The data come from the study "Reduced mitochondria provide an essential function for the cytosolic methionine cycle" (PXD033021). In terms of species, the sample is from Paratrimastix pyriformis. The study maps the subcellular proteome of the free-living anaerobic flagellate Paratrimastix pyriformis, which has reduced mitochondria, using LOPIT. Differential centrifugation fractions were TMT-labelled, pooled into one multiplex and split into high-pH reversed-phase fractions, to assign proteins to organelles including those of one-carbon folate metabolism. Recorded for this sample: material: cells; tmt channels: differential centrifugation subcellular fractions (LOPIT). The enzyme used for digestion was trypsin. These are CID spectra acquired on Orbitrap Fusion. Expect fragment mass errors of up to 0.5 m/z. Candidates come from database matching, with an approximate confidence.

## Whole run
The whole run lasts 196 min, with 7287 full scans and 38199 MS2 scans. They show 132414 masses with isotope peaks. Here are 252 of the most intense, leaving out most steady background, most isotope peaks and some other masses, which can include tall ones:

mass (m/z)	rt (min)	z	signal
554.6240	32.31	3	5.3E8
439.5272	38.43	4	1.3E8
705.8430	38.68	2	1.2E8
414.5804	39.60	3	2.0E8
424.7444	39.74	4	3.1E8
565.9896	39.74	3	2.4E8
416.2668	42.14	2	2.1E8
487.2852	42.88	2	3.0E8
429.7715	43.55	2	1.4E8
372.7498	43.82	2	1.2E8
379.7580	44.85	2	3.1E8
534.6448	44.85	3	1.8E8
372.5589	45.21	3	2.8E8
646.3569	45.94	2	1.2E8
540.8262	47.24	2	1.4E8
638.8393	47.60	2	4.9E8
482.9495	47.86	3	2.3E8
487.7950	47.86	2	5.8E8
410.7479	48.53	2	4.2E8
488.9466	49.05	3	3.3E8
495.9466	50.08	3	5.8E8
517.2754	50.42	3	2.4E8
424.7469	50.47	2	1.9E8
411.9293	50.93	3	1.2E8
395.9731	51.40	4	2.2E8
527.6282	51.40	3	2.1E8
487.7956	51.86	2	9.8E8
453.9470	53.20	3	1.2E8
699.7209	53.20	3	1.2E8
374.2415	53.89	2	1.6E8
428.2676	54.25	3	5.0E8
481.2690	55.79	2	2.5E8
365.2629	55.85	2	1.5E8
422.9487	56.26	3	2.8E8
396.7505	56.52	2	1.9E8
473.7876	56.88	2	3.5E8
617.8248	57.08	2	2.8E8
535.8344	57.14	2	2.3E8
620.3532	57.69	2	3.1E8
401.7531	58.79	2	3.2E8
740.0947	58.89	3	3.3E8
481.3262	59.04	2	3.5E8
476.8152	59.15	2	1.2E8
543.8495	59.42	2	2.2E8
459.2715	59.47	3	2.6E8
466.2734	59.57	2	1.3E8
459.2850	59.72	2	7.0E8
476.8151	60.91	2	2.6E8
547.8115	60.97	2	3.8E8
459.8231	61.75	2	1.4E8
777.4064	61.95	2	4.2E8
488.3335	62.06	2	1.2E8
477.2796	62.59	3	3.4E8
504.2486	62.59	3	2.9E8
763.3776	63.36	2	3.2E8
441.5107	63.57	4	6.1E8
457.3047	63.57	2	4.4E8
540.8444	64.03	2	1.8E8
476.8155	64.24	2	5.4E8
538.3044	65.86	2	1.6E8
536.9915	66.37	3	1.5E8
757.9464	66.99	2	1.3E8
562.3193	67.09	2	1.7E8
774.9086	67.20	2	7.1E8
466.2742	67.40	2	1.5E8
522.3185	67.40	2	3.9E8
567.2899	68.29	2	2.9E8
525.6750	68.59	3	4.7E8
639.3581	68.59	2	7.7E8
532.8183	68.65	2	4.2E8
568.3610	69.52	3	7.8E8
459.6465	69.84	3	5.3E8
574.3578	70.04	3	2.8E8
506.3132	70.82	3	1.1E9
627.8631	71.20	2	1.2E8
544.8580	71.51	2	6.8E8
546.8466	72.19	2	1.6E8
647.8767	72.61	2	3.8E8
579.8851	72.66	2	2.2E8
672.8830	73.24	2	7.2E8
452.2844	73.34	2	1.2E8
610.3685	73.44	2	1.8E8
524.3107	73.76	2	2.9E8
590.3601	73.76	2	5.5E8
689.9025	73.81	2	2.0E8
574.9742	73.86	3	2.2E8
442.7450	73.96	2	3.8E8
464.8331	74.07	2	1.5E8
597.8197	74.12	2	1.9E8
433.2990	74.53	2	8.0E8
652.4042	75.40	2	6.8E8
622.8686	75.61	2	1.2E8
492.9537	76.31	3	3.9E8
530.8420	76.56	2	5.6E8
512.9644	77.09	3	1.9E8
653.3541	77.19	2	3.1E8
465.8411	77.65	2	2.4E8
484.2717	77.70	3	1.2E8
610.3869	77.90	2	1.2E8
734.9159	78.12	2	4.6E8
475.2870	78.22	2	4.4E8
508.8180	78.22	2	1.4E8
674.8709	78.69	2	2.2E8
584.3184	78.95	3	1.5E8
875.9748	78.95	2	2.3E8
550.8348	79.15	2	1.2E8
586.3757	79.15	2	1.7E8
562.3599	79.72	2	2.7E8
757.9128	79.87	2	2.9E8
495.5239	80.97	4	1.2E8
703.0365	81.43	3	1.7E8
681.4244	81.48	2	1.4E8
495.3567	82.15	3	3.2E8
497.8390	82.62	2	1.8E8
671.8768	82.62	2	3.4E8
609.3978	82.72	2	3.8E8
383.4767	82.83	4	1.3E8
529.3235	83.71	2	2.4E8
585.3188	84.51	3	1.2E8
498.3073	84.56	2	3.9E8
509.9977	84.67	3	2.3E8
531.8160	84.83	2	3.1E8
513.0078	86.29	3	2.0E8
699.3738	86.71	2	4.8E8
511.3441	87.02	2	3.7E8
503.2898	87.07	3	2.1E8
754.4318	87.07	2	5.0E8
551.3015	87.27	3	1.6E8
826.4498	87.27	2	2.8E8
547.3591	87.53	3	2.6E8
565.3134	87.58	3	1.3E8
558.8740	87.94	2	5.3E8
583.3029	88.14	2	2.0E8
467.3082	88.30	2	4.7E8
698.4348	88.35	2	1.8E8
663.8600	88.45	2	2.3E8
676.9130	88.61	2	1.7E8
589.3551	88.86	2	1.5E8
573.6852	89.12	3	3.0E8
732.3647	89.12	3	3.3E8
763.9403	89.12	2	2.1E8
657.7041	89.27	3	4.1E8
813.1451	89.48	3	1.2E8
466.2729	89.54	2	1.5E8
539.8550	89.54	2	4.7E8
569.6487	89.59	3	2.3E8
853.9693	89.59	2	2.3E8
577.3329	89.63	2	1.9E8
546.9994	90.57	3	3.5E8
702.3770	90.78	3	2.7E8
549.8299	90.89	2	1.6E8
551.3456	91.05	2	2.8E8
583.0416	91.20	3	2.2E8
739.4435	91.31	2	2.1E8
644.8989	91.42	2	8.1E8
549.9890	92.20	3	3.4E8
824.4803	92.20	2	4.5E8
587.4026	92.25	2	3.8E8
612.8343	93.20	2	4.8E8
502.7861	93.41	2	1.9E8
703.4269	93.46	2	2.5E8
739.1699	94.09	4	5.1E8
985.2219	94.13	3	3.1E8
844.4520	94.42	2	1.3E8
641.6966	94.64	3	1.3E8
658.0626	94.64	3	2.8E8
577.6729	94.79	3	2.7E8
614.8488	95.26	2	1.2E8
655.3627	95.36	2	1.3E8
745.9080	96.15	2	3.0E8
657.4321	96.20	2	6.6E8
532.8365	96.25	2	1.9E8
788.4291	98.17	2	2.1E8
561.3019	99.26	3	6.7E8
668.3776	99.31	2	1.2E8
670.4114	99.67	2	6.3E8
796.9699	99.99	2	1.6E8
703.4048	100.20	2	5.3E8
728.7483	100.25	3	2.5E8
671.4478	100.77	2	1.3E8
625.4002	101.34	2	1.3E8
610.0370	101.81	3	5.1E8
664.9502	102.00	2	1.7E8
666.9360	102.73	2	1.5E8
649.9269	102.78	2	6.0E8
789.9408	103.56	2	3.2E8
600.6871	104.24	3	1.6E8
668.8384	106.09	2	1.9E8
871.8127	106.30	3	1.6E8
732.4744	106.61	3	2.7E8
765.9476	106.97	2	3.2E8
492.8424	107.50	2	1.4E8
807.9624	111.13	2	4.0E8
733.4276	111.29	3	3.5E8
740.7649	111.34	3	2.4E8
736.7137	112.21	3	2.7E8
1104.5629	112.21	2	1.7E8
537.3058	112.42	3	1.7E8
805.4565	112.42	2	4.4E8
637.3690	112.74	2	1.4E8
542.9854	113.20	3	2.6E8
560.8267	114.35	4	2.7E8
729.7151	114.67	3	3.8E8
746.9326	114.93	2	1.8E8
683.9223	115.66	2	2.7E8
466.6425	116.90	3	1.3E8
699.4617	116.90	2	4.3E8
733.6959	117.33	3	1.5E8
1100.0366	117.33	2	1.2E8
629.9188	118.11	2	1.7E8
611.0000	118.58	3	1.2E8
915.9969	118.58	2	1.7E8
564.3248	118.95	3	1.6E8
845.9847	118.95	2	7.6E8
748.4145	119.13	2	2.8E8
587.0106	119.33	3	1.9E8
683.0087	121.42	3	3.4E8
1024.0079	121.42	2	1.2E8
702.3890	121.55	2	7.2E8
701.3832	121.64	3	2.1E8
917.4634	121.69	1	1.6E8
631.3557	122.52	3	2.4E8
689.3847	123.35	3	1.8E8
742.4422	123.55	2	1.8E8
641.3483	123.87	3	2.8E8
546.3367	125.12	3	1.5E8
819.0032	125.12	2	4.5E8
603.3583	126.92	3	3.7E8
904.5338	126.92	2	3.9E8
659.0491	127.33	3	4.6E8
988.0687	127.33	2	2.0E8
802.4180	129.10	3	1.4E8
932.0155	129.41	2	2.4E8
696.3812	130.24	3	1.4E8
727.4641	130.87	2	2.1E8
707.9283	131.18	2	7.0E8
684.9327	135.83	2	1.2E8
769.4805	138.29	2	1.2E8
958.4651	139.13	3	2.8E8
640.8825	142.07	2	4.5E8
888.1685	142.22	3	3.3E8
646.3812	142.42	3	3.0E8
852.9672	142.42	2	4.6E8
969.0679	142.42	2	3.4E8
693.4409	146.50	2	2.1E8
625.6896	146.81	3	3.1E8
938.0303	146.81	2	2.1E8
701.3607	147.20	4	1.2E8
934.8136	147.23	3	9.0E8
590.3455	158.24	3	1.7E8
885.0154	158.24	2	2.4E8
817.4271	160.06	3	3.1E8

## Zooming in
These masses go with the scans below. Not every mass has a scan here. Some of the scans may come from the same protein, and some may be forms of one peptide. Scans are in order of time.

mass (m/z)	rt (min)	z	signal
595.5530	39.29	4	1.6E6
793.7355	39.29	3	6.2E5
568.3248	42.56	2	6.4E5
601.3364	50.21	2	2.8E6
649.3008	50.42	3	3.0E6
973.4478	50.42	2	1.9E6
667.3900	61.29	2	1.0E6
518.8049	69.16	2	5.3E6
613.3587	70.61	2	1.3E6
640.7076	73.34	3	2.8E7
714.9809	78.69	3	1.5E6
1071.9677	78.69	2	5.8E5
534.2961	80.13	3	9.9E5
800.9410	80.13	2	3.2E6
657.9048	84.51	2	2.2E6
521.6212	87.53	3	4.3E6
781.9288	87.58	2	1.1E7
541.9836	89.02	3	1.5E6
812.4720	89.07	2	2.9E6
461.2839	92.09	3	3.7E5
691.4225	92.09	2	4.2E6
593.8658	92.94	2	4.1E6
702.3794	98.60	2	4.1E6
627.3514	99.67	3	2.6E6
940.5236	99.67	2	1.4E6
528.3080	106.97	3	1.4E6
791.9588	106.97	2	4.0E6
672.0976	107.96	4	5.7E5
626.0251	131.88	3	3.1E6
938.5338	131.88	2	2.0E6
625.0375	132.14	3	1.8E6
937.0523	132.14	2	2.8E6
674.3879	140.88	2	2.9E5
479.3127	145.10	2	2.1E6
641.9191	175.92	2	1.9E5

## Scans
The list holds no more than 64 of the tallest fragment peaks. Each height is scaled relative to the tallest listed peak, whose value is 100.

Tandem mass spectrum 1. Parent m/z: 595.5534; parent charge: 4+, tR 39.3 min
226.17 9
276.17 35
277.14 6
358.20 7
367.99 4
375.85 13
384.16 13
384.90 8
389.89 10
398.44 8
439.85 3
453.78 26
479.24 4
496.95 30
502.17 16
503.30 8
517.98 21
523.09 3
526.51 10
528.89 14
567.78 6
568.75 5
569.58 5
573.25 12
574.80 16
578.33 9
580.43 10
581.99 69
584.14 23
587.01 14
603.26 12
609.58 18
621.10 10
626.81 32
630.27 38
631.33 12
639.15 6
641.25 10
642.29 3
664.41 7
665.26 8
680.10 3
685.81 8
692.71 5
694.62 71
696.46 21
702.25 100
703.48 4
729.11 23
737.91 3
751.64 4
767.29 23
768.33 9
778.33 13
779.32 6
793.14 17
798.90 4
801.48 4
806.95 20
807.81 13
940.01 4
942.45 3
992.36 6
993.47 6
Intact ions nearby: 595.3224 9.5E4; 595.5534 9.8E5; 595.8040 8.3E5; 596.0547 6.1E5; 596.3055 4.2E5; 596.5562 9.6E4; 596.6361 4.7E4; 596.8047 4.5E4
Leading candidate: (tmt)-QPWHQQQPQPQHGAPETR (99%)
Protein: CUB domain-containing protein (PAPYR_1095, A0ABQ8UVL7)
Ion assignments: y2+ at 276.17; y4+ at 502.17; y5+ at 573.25; y6+ at 630.27; y7+ at 767.29; y7++ at 384.16; y9+ at 992.36; y9++ at 496.95; y11++ at 609.58; y14++ at 801.48; y15+++ at 580.43; b1+ at 358.20; b3+ at 641.25; b4+ at 778.33; b4++ at 389.89; b5++ at 453.78; b6++ at 517.98; b7++ at 581.99; b9++ at 694.62; b11++ at 806.95; b12+++ at 584.14; b13+++ at 603.26; b14+++ at 626.81; b16+++ at 702.25; y12-H2O++ at 664.41; y6+ iso1 at 631.33; b3+ iso1 at 642.29; y7+ iso1 at 768.33; b4+ iso1 at 779.32

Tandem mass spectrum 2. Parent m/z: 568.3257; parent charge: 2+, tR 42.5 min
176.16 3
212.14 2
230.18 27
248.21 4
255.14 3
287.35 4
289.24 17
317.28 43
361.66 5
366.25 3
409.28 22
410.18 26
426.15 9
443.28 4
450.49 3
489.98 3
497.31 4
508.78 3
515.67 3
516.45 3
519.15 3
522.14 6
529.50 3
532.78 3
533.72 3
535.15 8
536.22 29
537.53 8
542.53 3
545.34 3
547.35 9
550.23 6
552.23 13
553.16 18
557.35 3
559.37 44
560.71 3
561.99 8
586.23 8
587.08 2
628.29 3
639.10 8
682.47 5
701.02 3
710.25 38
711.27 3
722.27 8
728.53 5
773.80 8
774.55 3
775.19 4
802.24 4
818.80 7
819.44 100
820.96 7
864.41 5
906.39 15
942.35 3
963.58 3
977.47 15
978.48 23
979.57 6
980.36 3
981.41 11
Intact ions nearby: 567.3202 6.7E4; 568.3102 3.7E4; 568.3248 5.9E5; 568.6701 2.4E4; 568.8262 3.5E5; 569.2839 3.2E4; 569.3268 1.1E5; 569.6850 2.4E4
Leading candidate: (tmt)-SPPQAPGPR (98%)
Protein: MATE efflux family protein (PAPYR_10627, A0ABQ8U859)
Ion assignments: y4+ at 426.15; y5+ at 497.31; y7+ at 722.27; y8+ at 819.44; y8++ at 410.18; b1+ at 317.28; b5+ at 710.25; b7+ at 864.41; y2-NH3+ at 255.14; y8-NH3+ at 802.24; a1+ at 289.24; prec-H2O++ at 559.37; b5+ iso1 at 711.27

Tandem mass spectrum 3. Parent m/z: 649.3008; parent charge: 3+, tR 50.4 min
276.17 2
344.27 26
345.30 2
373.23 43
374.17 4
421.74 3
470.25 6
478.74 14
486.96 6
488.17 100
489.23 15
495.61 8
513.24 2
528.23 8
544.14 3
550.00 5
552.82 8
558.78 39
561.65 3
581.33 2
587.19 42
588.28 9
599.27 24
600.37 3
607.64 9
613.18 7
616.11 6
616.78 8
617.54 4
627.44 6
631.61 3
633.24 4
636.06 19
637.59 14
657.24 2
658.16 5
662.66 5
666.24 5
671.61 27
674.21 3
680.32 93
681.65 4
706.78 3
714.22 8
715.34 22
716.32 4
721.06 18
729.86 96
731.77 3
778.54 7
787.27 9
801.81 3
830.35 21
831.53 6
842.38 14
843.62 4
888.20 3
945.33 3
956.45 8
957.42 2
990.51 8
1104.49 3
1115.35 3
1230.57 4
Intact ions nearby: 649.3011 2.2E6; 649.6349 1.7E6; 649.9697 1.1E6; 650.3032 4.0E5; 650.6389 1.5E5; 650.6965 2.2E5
Leading candidate: (tmt)-NPSADQNC(cam)DGAVDPTR (99%)
Protein: CUB domain-containing protein (PAPYR_1095, A0ABQ8UVL7)
Ion assignments: y2+ at 276.17; y3+ at 373.23; y4+ at 488.17; y5+ at 587.19; y7+ at 715.34; y8+ at 830.35; y9+ at 990.51; y9++ at 495.61; y10+ at 1104.49; y10++ at 552.82; y12++ at 674.21; y15++ at 801.81; b1+ at 344.27; b3+ at 528.23; b4+ at 599.27; b5+ at 714.22; b6+ at 842.38; b7+ at 956.45; b7++ at 478.74; b8++ at 558.78; b11++ at 680.32; b12++ at 729.86; b13++ at 787.27; y4-H2O+ at 470.25; b4-H2O+ at 581.33; b12-H2O++ at 721.06; y3+ iso1 at 374.17; y4+ iso1 at 489.23; y5+ iso1 at 588.28; b4+ iso1 at 600.37; y7+ iso1 at 716.32; y8+ iso1 at 831.53; b7+ iso1 at 957.42

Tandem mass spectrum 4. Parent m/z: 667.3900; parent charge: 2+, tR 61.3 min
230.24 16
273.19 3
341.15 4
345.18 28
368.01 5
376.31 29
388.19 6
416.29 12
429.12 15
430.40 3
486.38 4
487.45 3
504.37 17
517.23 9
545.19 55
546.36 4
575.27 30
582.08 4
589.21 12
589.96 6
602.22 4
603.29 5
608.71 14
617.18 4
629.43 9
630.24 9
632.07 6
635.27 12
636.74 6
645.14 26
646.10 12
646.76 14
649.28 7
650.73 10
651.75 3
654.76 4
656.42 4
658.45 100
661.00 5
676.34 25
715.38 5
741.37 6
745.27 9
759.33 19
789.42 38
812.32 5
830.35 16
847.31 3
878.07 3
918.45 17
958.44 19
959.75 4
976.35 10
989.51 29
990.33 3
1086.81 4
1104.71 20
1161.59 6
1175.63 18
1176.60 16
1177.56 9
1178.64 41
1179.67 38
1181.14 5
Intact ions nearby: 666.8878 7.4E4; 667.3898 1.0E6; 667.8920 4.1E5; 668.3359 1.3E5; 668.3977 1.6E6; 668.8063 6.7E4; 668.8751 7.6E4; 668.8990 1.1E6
Leading candidate: (tmt)-DAELTAQK(tmt) (99%)
Protein: RNA helicase (PAPYR_739, A0ABQ8UYT1)
Ion assignments: y1+ at 376.31; y2+ at 504.37; y3+ at 575.27; y4+ at 676.34; y5+ at 789.42; y6+ at 918.45; y7+ at 989.51; b1+ at 345.18; b2+ at 416.29; b3+ at 545.19; b5+ at 759.33; b6+ at 830.35; b7+ at 958.44; b5-H2O+ at 741.37; b6-H2O+ at 812.32; a2+ at 388.19; a3+ at 517.23; prec-H2O++ at 658.45; b3+ iso1 at 546.36; y7+ iso1 at 990.33

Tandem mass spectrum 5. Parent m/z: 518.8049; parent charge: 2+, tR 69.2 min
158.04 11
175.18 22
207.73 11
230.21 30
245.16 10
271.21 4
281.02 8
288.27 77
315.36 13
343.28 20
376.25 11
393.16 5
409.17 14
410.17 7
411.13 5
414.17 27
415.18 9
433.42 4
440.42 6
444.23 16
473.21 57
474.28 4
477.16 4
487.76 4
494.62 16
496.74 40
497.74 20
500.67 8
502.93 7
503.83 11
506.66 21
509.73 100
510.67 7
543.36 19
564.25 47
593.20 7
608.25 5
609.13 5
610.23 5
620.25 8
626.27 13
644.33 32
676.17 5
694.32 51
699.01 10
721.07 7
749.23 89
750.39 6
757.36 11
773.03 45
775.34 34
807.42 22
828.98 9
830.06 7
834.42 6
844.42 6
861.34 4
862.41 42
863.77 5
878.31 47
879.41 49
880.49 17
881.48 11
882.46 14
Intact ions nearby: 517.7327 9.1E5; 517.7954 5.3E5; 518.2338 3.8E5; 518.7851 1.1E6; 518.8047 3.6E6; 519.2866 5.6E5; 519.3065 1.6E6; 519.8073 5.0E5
Leading candidate: (tmt)-LTVTMSR (99%)
Protein: Hypoxia up-regulated protein 1 (PAPYR_1674, A0ABQ8UYX5)
Ion assignments: y1+ at 175.18; y3+ at 393.16; y5+ at 593.20; y6+ at 694.32; b1+ at 343.28; b2+ at 444.23; b3+ at 543.36; b4+ at 644.33; b5+ at 775.34; b6+ at 862.41; y1-NH3+ at 158.04; y2-NH3+ at 245.16; y4-NH3+ at 477.16; y6-H2O+ at 676.17; b4-H2O+ at 626.27; b5-H2O+ at 757.36; b6-H2O+ at 844.42; a1+ at 315.36; a6+ at 834.42; prec-H2O++ at 509.73

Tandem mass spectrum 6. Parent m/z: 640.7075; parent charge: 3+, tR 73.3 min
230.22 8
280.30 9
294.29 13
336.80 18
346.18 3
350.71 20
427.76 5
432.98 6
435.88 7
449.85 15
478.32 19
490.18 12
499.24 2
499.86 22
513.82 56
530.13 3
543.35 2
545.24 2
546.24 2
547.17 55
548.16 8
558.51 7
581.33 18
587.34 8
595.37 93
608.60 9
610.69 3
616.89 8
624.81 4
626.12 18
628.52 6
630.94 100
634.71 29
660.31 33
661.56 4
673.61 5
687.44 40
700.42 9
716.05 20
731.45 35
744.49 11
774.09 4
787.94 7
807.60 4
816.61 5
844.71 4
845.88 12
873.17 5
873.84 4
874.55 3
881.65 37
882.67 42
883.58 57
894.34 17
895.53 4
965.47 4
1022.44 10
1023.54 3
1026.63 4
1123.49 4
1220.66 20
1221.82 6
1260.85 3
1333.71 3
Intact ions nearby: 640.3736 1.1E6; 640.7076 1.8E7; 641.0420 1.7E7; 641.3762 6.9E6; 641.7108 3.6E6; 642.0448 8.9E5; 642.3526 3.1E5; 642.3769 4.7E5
Leading candidate: (tmt)-K(tmt)LPTGAYALGGSGGGR (99%)
Protein: BRCT domain-containing protein (PAPYR_8442, A0ABQ8UEP4)
Ion assignments: y4+ at 346.18; y6+ at 490.18; y7+ at 547.17; y8+ at 660.31; y9+ at 731.45; y10+ at 894.34; y11+ at 965.47; y12+ at 1022.44; y13+ at 1123.49; y14+ at 1220.66; y14++ at 610.69; y15+ at 1333.71; b1+ at 587.34; b1++ at 294.29; b2+ at 700.42; b2++ at 350.71; b4++ at 449.85; b5++ at 478.32; b6+ at 1026.63; b6++ at 513.82; b7++ at 595.37; b8+ at 1260.85; b8++ at 630.94; b9++ at 687.44; b10++ at 716.05; b11++ at 744.49; b12++ at 787.94; b13++ at 816.61; y7-NH3+ at 530.13; b4-NH3+ at 881.65; b13-H2O++ at 807.60; prec-H2O+++ at 634.71; y7+ iso1 at 548.16; y10+ iso1 at 895.53; y12+ iso1 at 1023.54; y14+ iso1 at 1221.82

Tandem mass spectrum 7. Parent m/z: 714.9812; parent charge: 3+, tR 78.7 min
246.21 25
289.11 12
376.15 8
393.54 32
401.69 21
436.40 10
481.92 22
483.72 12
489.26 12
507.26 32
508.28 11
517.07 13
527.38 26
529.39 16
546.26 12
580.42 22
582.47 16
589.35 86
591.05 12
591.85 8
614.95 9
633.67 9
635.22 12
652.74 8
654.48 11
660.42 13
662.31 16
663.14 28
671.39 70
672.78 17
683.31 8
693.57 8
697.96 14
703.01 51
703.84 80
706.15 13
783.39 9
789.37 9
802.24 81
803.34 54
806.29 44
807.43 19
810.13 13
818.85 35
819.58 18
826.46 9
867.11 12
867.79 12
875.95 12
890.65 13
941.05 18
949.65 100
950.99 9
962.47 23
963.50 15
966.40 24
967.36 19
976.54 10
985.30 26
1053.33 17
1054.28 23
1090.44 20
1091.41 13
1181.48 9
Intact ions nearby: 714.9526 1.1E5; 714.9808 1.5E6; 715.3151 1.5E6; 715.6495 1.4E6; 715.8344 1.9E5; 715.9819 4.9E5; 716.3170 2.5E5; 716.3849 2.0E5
Leading candidate: (tmt)-DGDWVC(cam)QSC(cam)GNQNFAR (99%)
Protein: RanBP2-type domain-containing protein (PAPYR_1846, A0ABQ8URF5)
Ion assignments: y2+ at 246.21; y4+ at 507.26; y5+ at 635.22; y7+ at 806.29; y8+ at 966.40; y8++ at 483.72; y9+ at 1053.33; y9++ at 527.38; y10+ at 1181.48; y11++ at 671.39; b3+ at 517.07; b5+ at 802.24; b6+ at 962.47; b7+ at 1090.44; b8++ at 589.35; b10++ at 697.96; b12++ at 818.85; b13++ at 875.95; b14++ at 949.65; y3-NH3+ at 376.15; y7-NH3+ at 789.37; b8-H2O++ at 580.42; b9-H2O++ at 660.42; a3+ or y4-H2O+ at 489.26; y4+ iso1 at 508.28; b5+ iso1 at 803.34; y7+ iso1 at 807.43; b6+ iso1 at 963.50; b7+ iso1 at 1091.41

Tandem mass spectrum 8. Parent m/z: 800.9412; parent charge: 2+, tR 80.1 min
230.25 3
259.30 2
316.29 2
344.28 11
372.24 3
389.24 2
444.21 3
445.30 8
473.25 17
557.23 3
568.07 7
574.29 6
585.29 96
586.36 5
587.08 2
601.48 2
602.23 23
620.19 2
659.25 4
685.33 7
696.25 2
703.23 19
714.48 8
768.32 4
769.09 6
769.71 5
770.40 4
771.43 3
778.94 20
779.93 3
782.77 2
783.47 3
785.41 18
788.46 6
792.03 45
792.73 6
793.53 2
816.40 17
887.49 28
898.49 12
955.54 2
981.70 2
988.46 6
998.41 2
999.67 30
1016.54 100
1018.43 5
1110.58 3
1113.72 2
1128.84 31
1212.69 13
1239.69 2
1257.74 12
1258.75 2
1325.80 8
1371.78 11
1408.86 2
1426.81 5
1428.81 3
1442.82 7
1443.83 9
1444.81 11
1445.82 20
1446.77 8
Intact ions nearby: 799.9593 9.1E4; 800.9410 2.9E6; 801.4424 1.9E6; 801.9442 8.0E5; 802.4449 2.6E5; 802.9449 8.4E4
Leading candidate: (tmt)-NEETLAEPVITR (99%)
Protein: Regulatory protein SIR2 homolog 7 (PAPYR_378, A0ABQ8UVK0)
Ion assignments: y3+ at 389.24; y5+ at 585.29; y6+ at 714.48; y7+ at 785.41; y8+ at 898.49; y9+ at 999.67; y10+ at 1128.84; y11+ at 1257.74; b1+ at 344.28; b2+ at 473.25; b3+ at 602.23; b4+ at 703.23; b5+ at 816.40; b6+ at 887.49; b7+ at 1016.54; b8+ at 1113.72; b9+ at 1212.69; b10+ at 1325.80; b11+ at 1426.81; y3-NH3+ at 372.24; y7-NH3+ at 768.32; y9-H2O+ at 981.70; y10-H2O+ at 1110.58; y11-H2O+ at 1239.69; b4-H2O+ at 685.33; b7-H2O+ at 998.41; b11-H2O+ at 1408.86; a1+ at 316.29; a2+ at 445.30; a3+ at 574.29; a5+ at 788.46; a7+ at 988.46; prec-H2O++ at 792.03; y5+ iso1 at 586.36; y11+ iso1 at 1258.75

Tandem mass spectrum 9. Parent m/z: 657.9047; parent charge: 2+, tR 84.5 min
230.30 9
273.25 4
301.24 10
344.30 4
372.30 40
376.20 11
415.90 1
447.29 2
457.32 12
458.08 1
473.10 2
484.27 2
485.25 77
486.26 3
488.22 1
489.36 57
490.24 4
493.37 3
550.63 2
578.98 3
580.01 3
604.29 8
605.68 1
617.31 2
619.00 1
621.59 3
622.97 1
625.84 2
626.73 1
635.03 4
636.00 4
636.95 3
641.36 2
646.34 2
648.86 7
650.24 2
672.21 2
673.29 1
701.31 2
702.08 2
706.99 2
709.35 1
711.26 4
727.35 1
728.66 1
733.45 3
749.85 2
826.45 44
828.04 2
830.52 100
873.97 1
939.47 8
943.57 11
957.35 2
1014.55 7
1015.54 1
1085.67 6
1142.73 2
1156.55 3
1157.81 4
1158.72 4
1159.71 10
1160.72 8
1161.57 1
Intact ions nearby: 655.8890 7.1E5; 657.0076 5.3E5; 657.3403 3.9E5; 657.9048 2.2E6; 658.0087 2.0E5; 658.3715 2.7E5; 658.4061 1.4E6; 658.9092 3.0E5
Leading candidate: (tmt)-AAIPEDLK(tmt) (99%)
Protein: RNA helicase (PAPYR_739, A0ABQ8UYT1)
Ion assignments: y1+ at 376.20; y2+ at 489.36; y3+ at 604.29; y4+ at 733.45; y5+ at 830.52; y6+ at 943.57; y7+ at 1014.55; b1+ at 301.24; b2+ at 372.30; b3+ at 485.25; b5+ at 711.26; b6+ at 826.45; b7+ at 939.47; a1+ at 273.25; a2+ at 344.30; a3+ at 457.32; prec-H2O++ at 648.86; b3+ iso1 at 486.26; y2+ iso1 at 490.24; y7+ iso1 at 1015.54

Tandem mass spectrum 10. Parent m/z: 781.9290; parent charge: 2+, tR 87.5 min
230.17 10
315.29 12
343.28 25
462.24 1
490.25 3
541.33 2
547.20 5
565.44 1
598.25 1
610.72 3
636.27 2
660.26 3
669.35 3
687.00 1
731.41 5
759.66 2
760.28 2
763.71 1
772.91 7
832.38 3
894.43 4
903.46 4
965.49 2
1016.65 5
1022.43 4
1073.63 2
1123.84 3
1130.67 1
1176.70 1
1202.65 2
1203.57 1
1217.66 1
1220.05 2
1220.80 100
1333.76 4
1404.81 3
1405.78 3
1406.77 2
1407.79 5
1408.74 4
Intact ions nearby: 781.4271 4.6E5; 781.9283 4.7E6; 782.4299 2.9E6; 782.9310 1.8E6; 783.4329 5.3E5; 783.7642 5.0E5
Against scan 6, the neutral mass is about 357.26 Da lighter. Shared peaks include scan 6's y6+, y7+, y8+, y9+, y10+, y12+, y14+ and y14++. Shifted by that mass: scan 6's b2+ to 343.28 (b1+ here), b6+ to 669.35 (b5+ here), b8+ to 903.46 (b7+ here).
Leading candidate: (tmt)-LPTGAYALGGSGGGR (99%)
Protein: BRCT domain-containing protein (PAPYR_8442, A0ABQ8UEP4)
Ion assignments: y6+ at 490.25; y7+ at 547.20; y8+ at 660.26; y9+ at 731.41; y10+ at 894.43; y12+ at 1022.43; y14+ at 1220.80; y14++ at 610.72; b1+ at 343.28; b3+ at 541.33; b5+ at 669.35; b6+ at 832.38; b7+ at 903.46; b8+ at 1016.65; b9+ at 1073.63; b10+ at 1130.67; b11+ at 1217.66; y14-H2O+ at 1202.65; a1+ at 315.29; prec-H2O++ at 772.91

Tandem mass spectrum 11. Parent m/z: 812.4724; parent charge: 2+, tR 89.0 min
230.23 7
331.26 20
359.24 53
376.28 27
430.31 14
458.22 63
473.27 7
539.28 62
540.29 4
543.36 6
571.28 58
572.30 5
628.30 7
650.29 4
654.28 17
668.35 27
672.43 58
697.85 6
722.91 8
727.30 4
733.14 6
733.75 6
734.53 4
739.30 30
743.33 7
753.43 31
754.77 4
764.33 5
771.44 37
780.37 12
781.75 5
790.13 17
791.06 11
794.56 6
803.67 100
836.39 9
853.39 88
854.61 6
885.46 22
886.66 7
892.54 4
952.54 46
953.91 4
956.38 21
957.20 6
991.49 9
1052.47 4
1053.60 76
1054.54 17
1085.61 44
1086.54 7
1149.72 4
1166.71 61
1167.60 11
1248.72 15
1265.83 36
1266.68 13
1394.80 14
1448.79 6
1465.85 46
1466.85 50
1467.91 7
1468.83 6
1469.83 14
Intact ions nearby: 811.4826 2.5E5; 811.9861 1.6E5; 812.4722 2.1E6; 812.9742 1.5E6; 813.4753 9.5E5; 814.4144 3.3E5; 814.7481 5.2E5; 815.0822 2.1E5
Leading candidate: (tmt)-EVLTVNAEYK(tmt) (99%)
Protein: Hypoxia up-regulated protein 1 (PAPYR_1674, A0ABQ8UYX5)
Ion assignments: y1+ at 376.28; y2+ at 539.28; y3+ at 668.35; y4+ at 739.30; y5+ at 853.39; y6+ at 952.54; y7+ at 1053.60; y8+ at 1166.71; y9+ at 1265.83; b1+ at 359.24; b2+ at 458.22; b3+ at 571.28; b4+ at 672.43; b5+ at 771.44; b6+ at 885.46; b8+ at 1085.61; y3-H2O+ at 650.29; y5-NH3+ at 836.39; y8-NH3+ at 1149.72; b4-H2O+ at 654.28; b5-H2O+ at 753.43; a1+ at 331.26; a2+ at 430.31; a3+ at 543.36; b9+ or y9-NH3+ at 1248.72; prec-H2O++ at 803.67; y2+ iso1 at 540.29; b3+ iso1 at 572.30; y7+ iso1 at 1054.54; b8+ iso1 at 1086.54; y8+ iso1 at 1167.60; y9+ iso1 at 1266.68

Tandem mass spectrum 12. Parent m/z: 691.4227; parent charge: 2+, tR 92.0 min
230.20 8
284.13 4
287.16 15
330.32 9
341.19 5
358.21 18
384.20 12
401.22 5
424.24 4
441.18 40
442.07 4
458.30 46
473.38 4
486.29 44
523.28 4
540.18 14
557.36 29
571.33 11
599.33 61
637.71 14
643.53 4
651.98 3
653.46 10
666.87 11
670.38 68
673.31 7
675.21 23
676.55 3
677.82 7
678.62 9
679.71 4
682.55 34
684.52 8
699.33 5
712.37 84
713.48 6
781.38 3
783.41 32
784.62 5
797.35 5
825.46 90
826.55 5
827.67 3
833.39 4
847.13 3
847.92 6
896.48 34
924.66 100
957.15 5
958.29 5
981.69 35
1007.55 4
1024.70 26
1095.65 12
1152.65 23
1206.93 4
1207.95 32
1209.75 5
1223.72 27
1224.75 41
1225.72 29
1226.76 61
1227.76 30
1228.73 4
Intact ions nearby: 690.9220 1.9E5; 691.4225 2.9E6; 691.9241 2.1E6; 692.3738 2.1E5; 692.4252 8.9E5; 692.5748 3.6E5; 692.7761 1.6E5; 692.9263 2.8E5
Leading candidate: (tmt)-GAQLIIVGPER (99%)
Protein: Regulatory protein SIR2 homolog 7 (PAPYR_378, A0ABQ8UVK0)
Ion assignments: y3+ at 401.22; y5+ at 557.36; y6+ at 670.38; y7+ at 783.41; y8+ at 896.48; y9+ at 1024.70; y10+ at 1095.65; b1+ at 287.16; b2+ at 358.21; b3+ at 486.29; b4+ at 599.33; b5+ at 712.37; b6+ at 825.46; b7+ at 924.66; b8+ at 981.69; b10+ at 1207.95; y3-NH3+ at 384.20; y5-NH3+ at 540.18; y6-NH3+ at 653.46; y9-NH3+ at 1007.55; a2+ at 330.32; a4+ at 571.33; a5+ at 684.52; y4+ or a3+ at 458.30; prec-H2O++ at 682.55; b5+ iso1 at 713.48; b6+ iso1 at 826.55

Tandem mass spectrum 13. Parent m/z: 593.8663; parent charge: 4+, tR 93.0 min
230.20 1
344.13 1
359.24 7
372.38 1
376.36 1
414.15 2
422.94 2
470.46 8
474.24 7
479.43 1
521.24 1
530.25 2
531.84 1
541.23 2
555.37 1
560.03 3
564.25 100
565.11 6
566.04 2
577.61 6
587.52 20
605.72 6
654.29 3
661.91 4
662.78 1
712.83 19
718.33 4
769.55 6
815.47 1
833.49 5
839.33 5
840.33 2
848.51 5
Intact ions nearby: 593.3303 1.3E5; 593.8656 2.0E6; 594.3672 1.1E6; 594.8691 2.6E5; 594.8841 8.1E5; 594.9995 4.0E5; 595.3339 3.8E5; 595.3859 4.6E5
Leading candidate: unknown

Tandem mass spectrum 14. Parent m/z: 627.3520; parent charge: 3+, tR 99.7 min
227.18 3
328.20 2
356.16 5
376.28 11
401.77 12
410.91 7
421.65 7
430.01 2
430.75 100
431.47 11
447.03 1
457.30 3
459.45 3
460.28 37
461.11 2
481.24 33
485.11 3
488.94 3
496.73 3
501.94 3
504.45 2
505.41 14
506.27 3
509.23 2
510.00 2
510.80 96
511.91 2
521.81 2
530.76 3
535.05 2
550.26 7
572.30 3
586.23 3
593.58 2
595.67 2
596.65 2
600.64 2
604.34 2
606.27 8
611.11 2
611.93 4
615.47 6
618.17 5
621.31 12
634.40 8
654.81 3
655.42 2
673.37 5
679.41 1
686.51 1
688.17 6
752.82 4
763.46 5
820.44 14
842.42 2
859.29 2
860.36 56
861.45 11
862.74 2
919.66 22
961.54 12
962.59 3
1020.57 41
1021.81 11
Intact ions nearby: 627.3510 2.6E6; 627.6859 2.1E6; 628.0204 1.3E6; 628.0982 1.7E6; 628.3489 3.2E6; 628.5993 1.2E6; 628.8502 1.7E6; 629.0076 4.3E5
Leading candidate: (tmt)-GTAITFVTPEEEK(tmt) (99%)
Protein: RNA helicase (PAPYR_739, A0ABQ8UYT1)
Ion assignments: y1+ at 376.28; y2+ at 505.41; y3+ at 634.40; y4+ at 763.46; y5+ at 860.36; y5++ at 430.75; y6+ at 961.54; y6++ at 481.24; y7++ at 530.76; y9++ at 654.81; b3+ at 459.45; b4+ at 572.30; b5+ at 673.37; b6+ at 820.44; b6++ at 410.91; b7+ at 919.66; b7++ at 460.28; b8+ at 1020.57; b8++ at 510.80; y5-H2O+ at 842.42; b6-H2O++ at 401.77; prec-H2O+++ at 621.31; y2+ iso1 at 506.27; y5+ iso1 at 861.45; y6+ iso1 at 962.59

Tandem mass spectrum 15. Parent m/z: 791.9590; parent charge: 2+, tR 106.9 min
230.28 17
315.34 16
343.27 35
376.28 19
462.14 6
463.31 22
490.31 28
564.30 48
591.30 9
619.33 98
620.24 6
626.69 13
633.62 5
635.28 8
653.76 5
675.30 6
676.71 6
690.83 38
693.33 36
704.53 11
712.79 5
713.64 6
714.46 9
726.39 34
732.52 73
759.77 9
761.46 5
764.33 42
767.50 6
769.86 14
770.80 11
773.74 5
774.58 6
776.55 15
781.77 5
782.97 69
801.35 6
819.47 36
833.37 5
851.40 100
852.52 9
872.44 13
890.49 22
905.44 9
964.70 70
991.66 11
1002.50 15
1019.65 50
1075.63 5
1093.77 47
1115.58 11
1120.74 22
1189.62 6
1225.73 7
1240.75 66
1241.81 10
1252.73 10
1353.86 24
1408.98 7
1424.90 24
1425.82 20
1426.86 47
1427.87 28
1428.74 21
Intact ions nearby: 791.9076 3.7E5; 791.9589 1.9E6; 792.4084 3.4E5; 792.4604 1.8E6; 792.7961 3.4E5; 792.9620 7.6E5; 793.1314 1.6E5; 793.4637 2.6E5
Leading candidate: (tmt)-LFEISAETSK(tmt) (99%)
Protein: Ferredoxin (PAPYR_7419, A0ABQ8UFJ6)
Ion assignments: y1+ at 376.28; y2+ at 463.31; y3+ at 564.30; y4+ at 693.33; y5+ at 764.33; y6+ at 851.40; y7+ at 964.70; y8+ at 1093.77; y9+ at 1240.75; b1+ at 343.27; b2+ at 490.31; b3+ at 619.33; b4+ at 732.52; b5+ at 819.47; b6+ at 890.49; b7+ at 1019.65; b8+ at 1120.74; y4-H2O+ at 675.30; y6-H2O+ at 833.37; y8-H2O+ at 1075.63; b4-H2O+ at 714.46; b5-H2O+ at 801.35; b6-H2O+ at 872.44; b9-H2O+ at 1189.62; a1+ at 315.34; a2+ at 462.14; a3+ at 591.30; a4+ at 704.53; prec-H2O++ at 782.97; b3+ iso1 at 620.24; y6+ iso1 at 852.52; y9+ iso1 at 1241.81

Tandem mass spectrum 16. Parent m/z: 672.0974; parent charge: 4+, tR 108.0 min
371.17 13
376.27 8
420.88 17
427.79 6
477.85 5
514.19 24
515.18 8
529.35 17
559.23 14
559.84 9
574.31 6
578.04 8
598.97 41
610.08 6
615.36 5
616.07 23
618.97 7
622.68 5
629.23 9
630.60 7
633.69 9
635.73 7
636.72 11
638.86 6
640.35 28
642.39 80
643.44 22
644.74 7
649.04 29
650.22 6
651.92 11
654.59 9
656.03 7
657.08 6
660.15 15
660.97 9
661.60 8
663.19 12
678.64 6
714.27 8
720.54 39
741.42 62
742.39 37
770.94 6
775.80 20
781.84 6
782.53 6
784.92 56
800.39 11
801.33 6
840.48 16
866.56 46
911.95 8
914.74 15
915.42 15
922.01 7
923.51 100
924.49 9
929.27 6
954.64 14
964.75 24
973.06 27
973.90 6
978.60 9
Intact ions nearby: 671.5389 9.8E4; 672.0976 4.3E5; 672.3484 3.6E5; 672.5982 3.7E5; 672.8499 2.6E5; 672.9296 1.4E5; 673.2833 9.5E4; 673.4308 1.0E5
Leading candidate: (tmt)-SLVLVVNYEC(cam)PNHLEDYVHR (90%)
Protein: RNA helicase (PAPYR_739, A0ABQ8UYT1)
Ion assignments: y4+ at 574.31; y10++ at 640.35; y11++ at 720.54; y12++ at 784.92; y13++ at 866.56; y14++ at 923.51; y15++ at 973.06; b3+ at 529.35; b4+ at 642.39; b5+ at 741.42; b6+ at 840.48; b7+ at 954.64; b12-H2O++ or y6-H2O+ at 800.39; b4+ iso1 at 643.44; b5+ iso1 at 742.39

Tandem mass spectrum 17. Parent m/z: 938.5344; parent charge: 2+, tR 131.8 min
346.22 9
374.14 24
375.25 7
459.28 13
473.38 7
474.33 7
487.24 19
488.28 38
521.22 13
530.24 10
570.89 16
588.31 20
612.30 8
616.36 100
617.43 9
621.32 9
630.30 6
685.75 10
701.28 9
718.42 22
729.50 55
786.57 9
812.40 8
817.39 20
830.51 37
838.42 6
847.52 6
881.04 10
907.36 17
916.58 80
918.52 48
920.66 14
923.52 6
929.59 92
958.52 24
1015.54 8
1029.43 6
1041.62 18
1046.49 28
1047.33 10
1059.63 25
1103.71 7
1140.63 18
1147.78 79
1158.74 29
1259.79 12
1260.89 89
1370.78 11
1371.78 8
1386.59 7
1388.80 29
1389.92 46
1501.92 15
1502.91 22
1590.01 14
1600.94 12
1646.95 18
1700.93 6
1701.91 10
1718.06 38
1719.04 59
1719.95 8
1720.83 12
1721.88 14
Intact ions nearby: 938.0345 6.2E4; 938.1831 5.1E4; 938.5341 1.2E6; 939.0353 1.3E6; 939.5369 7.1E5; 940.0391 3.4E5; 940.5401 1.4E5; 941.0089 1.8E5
Leading candidate: (tmt)-GSLELTQTVTELVTR (99%)
Protein: Hypoxia up-regulated protein 1 (PAPYR_1674, A0ABQ8UYX5)
Ion assignments: y4+ at 488.28; y6+ at 718.42; y7+ at 817.39; y8+ at 918.52; y9+ at 1046.49; y10+ at 1147.78; y11+ at 1260.89; y12+ at 1389.92; y13+ at 1502.91; y14+ at 1590.01; b2+ at 374.14; b3+ at 487.24; b4+ at 616.36; b5+ at 729.50; b6+ at 830.51; b7+ at 958.52; b8+ at 1059.63; b9+ at 1158.74; b10+ at 1259.79; b11+ at 1388.80; b12+ at 1501.92; b13+ at 1600.94; b14+ at 1701.91; y9-NH3+ at 1029.43; y14-H2O++ at 786.57; b6-H2O+ at 812.40; b8-H2O+ at 1041.62; b9-H2O+ at 1140.63; b11-H2O+ at 1370.78; a2+ at 346.22; a3+ at 459.28; a4+ at 588.31; y6-NH3+ or a5+ at 701.28; prec-H2O++ at 929.59; y9+ iso1 at 1047.33

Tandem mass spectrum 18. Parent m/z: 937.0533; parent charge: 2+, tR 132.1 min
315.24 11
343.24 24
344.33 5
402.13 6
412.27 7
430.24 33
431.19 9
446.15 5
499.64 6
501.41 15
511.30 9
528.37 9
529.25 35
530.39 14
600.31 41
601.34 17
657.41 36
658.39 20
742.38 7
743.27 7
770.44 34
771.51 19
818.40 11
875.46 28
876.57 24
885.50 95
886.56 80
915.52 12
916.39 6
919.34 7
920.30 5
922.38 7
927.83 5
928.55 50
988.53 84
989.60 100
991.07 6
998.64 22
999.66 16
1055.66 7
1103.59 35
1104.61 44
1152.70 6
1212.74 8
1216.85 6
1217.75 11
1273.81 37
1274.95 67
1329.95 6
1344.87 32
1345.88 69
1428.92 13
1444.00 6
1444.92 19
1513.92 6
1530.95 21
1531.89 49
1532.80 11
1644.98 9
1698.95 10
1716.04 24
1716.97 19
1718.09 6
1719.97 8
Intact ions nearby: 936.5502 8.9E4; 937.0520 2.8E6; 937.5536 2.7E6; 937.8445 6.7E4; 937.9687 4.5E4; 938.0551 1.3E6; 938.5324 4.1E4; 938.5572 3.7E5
Leading candidate: (tmt)-LSVAGIDIGSSVVTVAR (99%)
Protein: Hypoxia up-regulated protein 1 (PAPYR_1674, A0ABQ8UYX5)
Ion assignments: y4+ at 446.15; y8+ at 818.40; y9+ at 875.46; y10+ at 988.53; y11+ at 1103.59; y12+ at 1216.85; y13+ at 1273.81; y14+ at 1344.87; y16+ at 1530.95; b1+ at 343.24; b2+ at 430.24; b3+ at 529.25; b4+ at 600.31; b5+ at 657.41; b6+ at 770.44; b7+ at 885.50; b8+ at 998.64; b9+ at 1055.66; b16+ at 1698.95; y5-NH3+ at 528.37; y16-NH3+ at 1513.92; b2-H2O+ at 412.27; b3-H2O+ at 511.30; a1+ at 315.24; a2+ at 402.13; a3+ at 501.41; a6+ at 742.38; b2+ iso1 at 431.19; b3+ iso1 at 530.39; b4+ iso1 at 601.34; b5+ iso1 at 658.39; b6+ iso1 at 771.51; b8+ iso1 at 999.66

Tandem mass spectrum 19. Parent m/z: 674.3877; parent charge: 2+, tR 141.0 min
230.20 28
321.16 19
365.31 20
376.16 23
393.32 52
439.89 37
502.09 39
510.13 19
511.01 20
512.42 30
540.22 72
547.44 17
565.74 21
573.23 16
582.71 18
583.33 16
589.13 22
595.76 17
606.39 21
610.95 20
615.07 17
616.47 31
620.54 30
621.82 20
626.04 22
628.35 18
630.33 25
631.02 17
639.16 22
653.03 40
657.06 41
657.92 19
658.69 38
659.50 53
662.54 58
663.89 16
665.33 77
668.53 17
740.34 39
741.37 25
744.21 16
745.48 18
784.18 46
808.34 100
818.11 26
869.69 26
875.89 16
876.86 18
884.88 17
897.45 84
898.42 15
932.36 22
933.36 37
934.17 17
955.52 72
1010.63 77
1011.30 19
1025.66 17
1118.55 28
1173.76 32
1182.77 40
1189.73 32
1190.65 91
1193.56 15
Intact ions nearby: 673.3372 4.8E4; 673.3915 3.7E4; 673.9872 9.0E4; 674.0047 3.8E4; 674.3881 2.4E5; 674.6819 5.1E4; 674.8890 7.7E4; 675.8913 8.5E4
Leading candidate: (tmt)-YFPFLLYR (90%)
Protein: Uncharacterized protein (PAPYR_6763, A0ABQ8UEP7)
Ion assignments: y6+ at 808.34; y7+ at 955.52; b1+ at 393.32; b2+ at 540.22; b5+ at 897.45; b6+ at 1010.63; b7+ at 1173.76; y2-NH3+ at 321.16; a1+ at 365.31; a2+ at 512.42; prec-H2O++ at 665.33; b5+ iso1 at 898.42

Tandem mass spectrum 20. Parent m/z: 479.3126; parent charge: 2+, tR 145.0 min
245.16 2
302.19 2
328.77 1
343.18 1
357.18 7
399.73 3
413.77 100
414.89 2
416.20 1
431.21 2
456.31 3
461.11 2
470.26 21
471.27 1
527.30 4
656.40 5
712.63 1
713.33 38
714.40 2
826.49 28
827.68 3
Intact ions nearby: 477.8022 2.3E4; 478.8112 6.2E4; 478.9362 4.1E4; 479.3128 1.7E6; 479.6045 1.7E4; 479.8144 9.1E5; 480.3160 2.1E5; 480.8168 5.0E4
Leading candidate: not identified

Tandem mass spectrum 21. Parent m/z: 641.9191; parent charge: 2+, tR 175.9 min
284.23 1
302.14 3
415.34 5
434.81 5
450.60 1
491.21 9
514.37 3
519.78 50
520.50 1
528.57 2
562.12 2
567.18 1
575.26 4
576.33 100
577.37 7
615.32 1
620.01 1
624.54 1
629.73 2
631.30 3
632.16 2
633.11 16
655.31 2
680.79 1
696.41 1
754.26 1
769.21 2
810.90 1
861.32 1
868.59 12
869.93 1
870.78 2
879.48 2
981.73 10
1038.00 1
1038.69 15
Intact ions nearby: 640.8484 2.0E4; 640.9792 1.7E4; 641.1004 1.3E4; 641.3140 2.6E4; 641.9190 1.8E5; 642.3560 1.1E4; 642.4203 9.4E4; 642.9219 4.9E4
Leading candidate: (tmt)-LAQLNVIGLL (99%)
Protein: Hypoxia up-regulated protein 1 (PAPYR_1674, A0ABQ8UYX5)
Ion assignments: y3+ at 302.14; y4+ at 415.34; b6+ at 868.59; b7+ at 981.73; b8+ at 1038.69; prec-H2O++ at 633.11

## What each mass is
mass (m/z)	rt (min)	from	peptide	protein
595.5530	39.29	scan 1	(tmt)-QPWHQQQPQPQHGAPETR	CUB domain-containing protein (A0ABQ8UVL7)
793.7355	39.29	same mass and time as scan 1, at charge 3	(tmt)-QPWHQQQPQPQHGAPETR	CUB domain-containing protein (A0ABQ8UVL7)
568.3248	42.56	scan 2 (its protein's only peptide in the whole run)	(tmt)-SPPQAPGPR	MATE efflux family protein (A0ABQ8U859) (rests on one peptide)
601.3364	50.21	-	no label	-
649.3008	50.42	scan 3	(tmt)-NPSADQNC(cam)DGAVDPTR	CUB domain-containing protein (A0ABQ8UVL7)
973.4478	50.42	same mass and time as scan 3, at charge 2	(tmt)-NPSADQNC(cam)DGAVDPTR	CUB domain-containing protein (A0ABQ8UVL7)
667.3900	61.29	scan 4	(tmt)-DAELTAQK(tmt)	RNA helicase (A0ABQ8UYT1)
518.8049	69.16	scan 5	(tmt)-LTVTMSR	Hypoxia up-regulated protein 1 (A0ABQ8UYX5)
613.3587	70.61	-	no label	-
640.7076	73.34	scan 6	(tmt)-K(tmt)LPTGAYALGGSGGGR	BRCT domain-containing protein (A0ABQ8UEP4)
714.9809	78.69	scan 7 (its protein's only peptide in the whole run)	(tmt)-DGDWVC(cam)QSC(cam)GNQNFAR	RanBP2-type domain-containing protein (A0ABQ8URF5) (rests on one peptide)
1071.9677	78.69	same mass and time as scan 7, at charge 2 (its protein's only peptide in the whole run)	(tmt)-DGDWVC(cam)QSC(cam)GNQNFAR	RanBP2-type domain-containing protein (A0ABQ8URF5) (rests on one peptide)
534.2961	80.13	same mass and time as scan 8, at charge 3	(tmt)-NEETLAEPVITR	Regulatory protein SIR2 homolog 7 (A0ABQ8UVK0)
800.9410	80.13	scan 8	(tmt)-NEETLAEPVITR	Regulatory protein SIR2 homolog 7 (A0ABQ8UVK0)
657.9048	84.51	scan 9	(tmt)-AAIPEDLK(tmt)	RNA helicase (A0ABQ8UYT1)
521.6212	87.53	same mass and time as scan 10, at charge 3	(tmt)-LPTGAYALGGSGGGR	BRCT domain-containing protein (A0ABQ8UEP4)
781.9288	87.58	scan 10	(tmt)-LPTGAYALGGSGGGR	BRCT domain-containing protein (A0ABQ8UEP4)
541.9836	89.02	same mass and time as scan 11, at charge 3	(tmt)-EVLTVNAEYK(tmt)	Hypoxia up-regulated protein 1 (A0ABQ8UYX5)
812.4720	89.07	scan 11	(tmt)-EVLTVNAEYK(tmt)	Hypoxia up-regulated protein 1 (A0ABQ8UYX5)
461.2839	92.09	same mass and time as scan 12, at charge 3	(tmt)-GAQLIIVGPER	Regulatory protein SIR2 homolog 7 (A0ABQ8UVK0)
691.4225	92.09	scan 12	(tmt)-GAQLIIVGPER	Regulatory protein SIR2 homolog 7 (A0ABQ8UVK0)
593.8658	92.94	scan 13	no label	-
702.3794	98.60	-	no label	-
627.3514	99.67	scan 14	(tmt)-GTAITFVTPEEEK(tmt)	RNA helicase (A0ABQ8UYT1)
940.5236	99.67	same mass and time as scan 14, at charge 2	(tmt)-GTAITFVTPEEEK(tmt)	RNA helicase (A0ABQ8UYT1)
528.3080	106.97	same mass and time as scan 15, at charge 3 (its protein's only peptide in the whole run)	(tmt)-LFEISAETSK(tmt)	Ferredoxin (A0ABQ8UFJ6) (rests on one peptide)
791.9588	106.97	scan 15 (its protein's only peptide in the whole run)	(tmt)-LFEISAETSK(tmt)	Ferredoxin (A0ABQ8UFJ6) (rests on one peptide)
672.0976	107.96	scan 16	(tmt)-SLVLVVNYEC(cam)PNHLEDYVHR	RNA helicase (A0ABQ8UYT1)
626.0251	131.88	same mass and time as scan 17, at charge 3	(tmt)-GSLELTQTVTELVTR	Hypoxia up-regulated protein 1 (A0ABQ8UYX5)
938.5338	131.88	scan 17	(tmt)-GSLELTQTVTELVTR	Hypoxia up-regulated protein 1 (A0ABQ8UYX5)
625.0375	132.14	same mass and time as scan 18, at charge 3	(tmt)-LSVAGIDIGSSVVTVAR	Hypoxia up-regulated protein 1 (A0ABQ8UYX5)
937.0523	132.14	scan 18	(tmt)-LSVAGIDIGSSVVTVAR	Hypoxia up-regulated protein 1 (A0ABQ8UYX5)
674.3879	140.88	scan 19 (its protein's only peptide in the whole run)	(tmt)-YFPFLLYR	Uncharacterized protein (A0ABQ8UEP7) (rests on one peptide)
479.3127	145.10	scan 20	no label	-
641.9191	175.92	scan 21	(tmt)-LAQLNVIGLL	Hypoxia up-regulated protein 1 (A0ABQ8UYX5)

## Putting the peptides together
- Scans 1 and 3: 2 peptides of CUB domain-containing protein (PAPYR_1095, A0ABQ8UVL7). These scans cover residues 474-489 and 790-807 of its 829 residues.
- Scans 4, 9, 14 and 16: 4 peptides of RNA helicase (PAPYR_739, A0ABQ8UYT1). These scans cover residues 617-636, 647-659, 673-680 and 718-725 of its 1116 residues.
- Scans 5, 11, 17, 18 and 21: 5 peptides of Hypoxia up-regulated protein 1 (PAPYR_1674, A0ABQ8UYX5). These scans cover residues 18-34, 199-208, 381-390, 609-615 and 624-638 of its 1278 residues.
- Scans 6 and 10: 2 peptides of BRCT domain-containing protein (PAPYR_8442, A0ABQ8UEP4). These scans cover residues 65-80 of its 222 residues.
- Scans 8 and 12: 2 peptides of Regulatory protein SIR2 homolog 7 (PAPYR_378, A0ABQ8UVK0). These scans cover residues 171-182 and 216-226 of its 377 residues.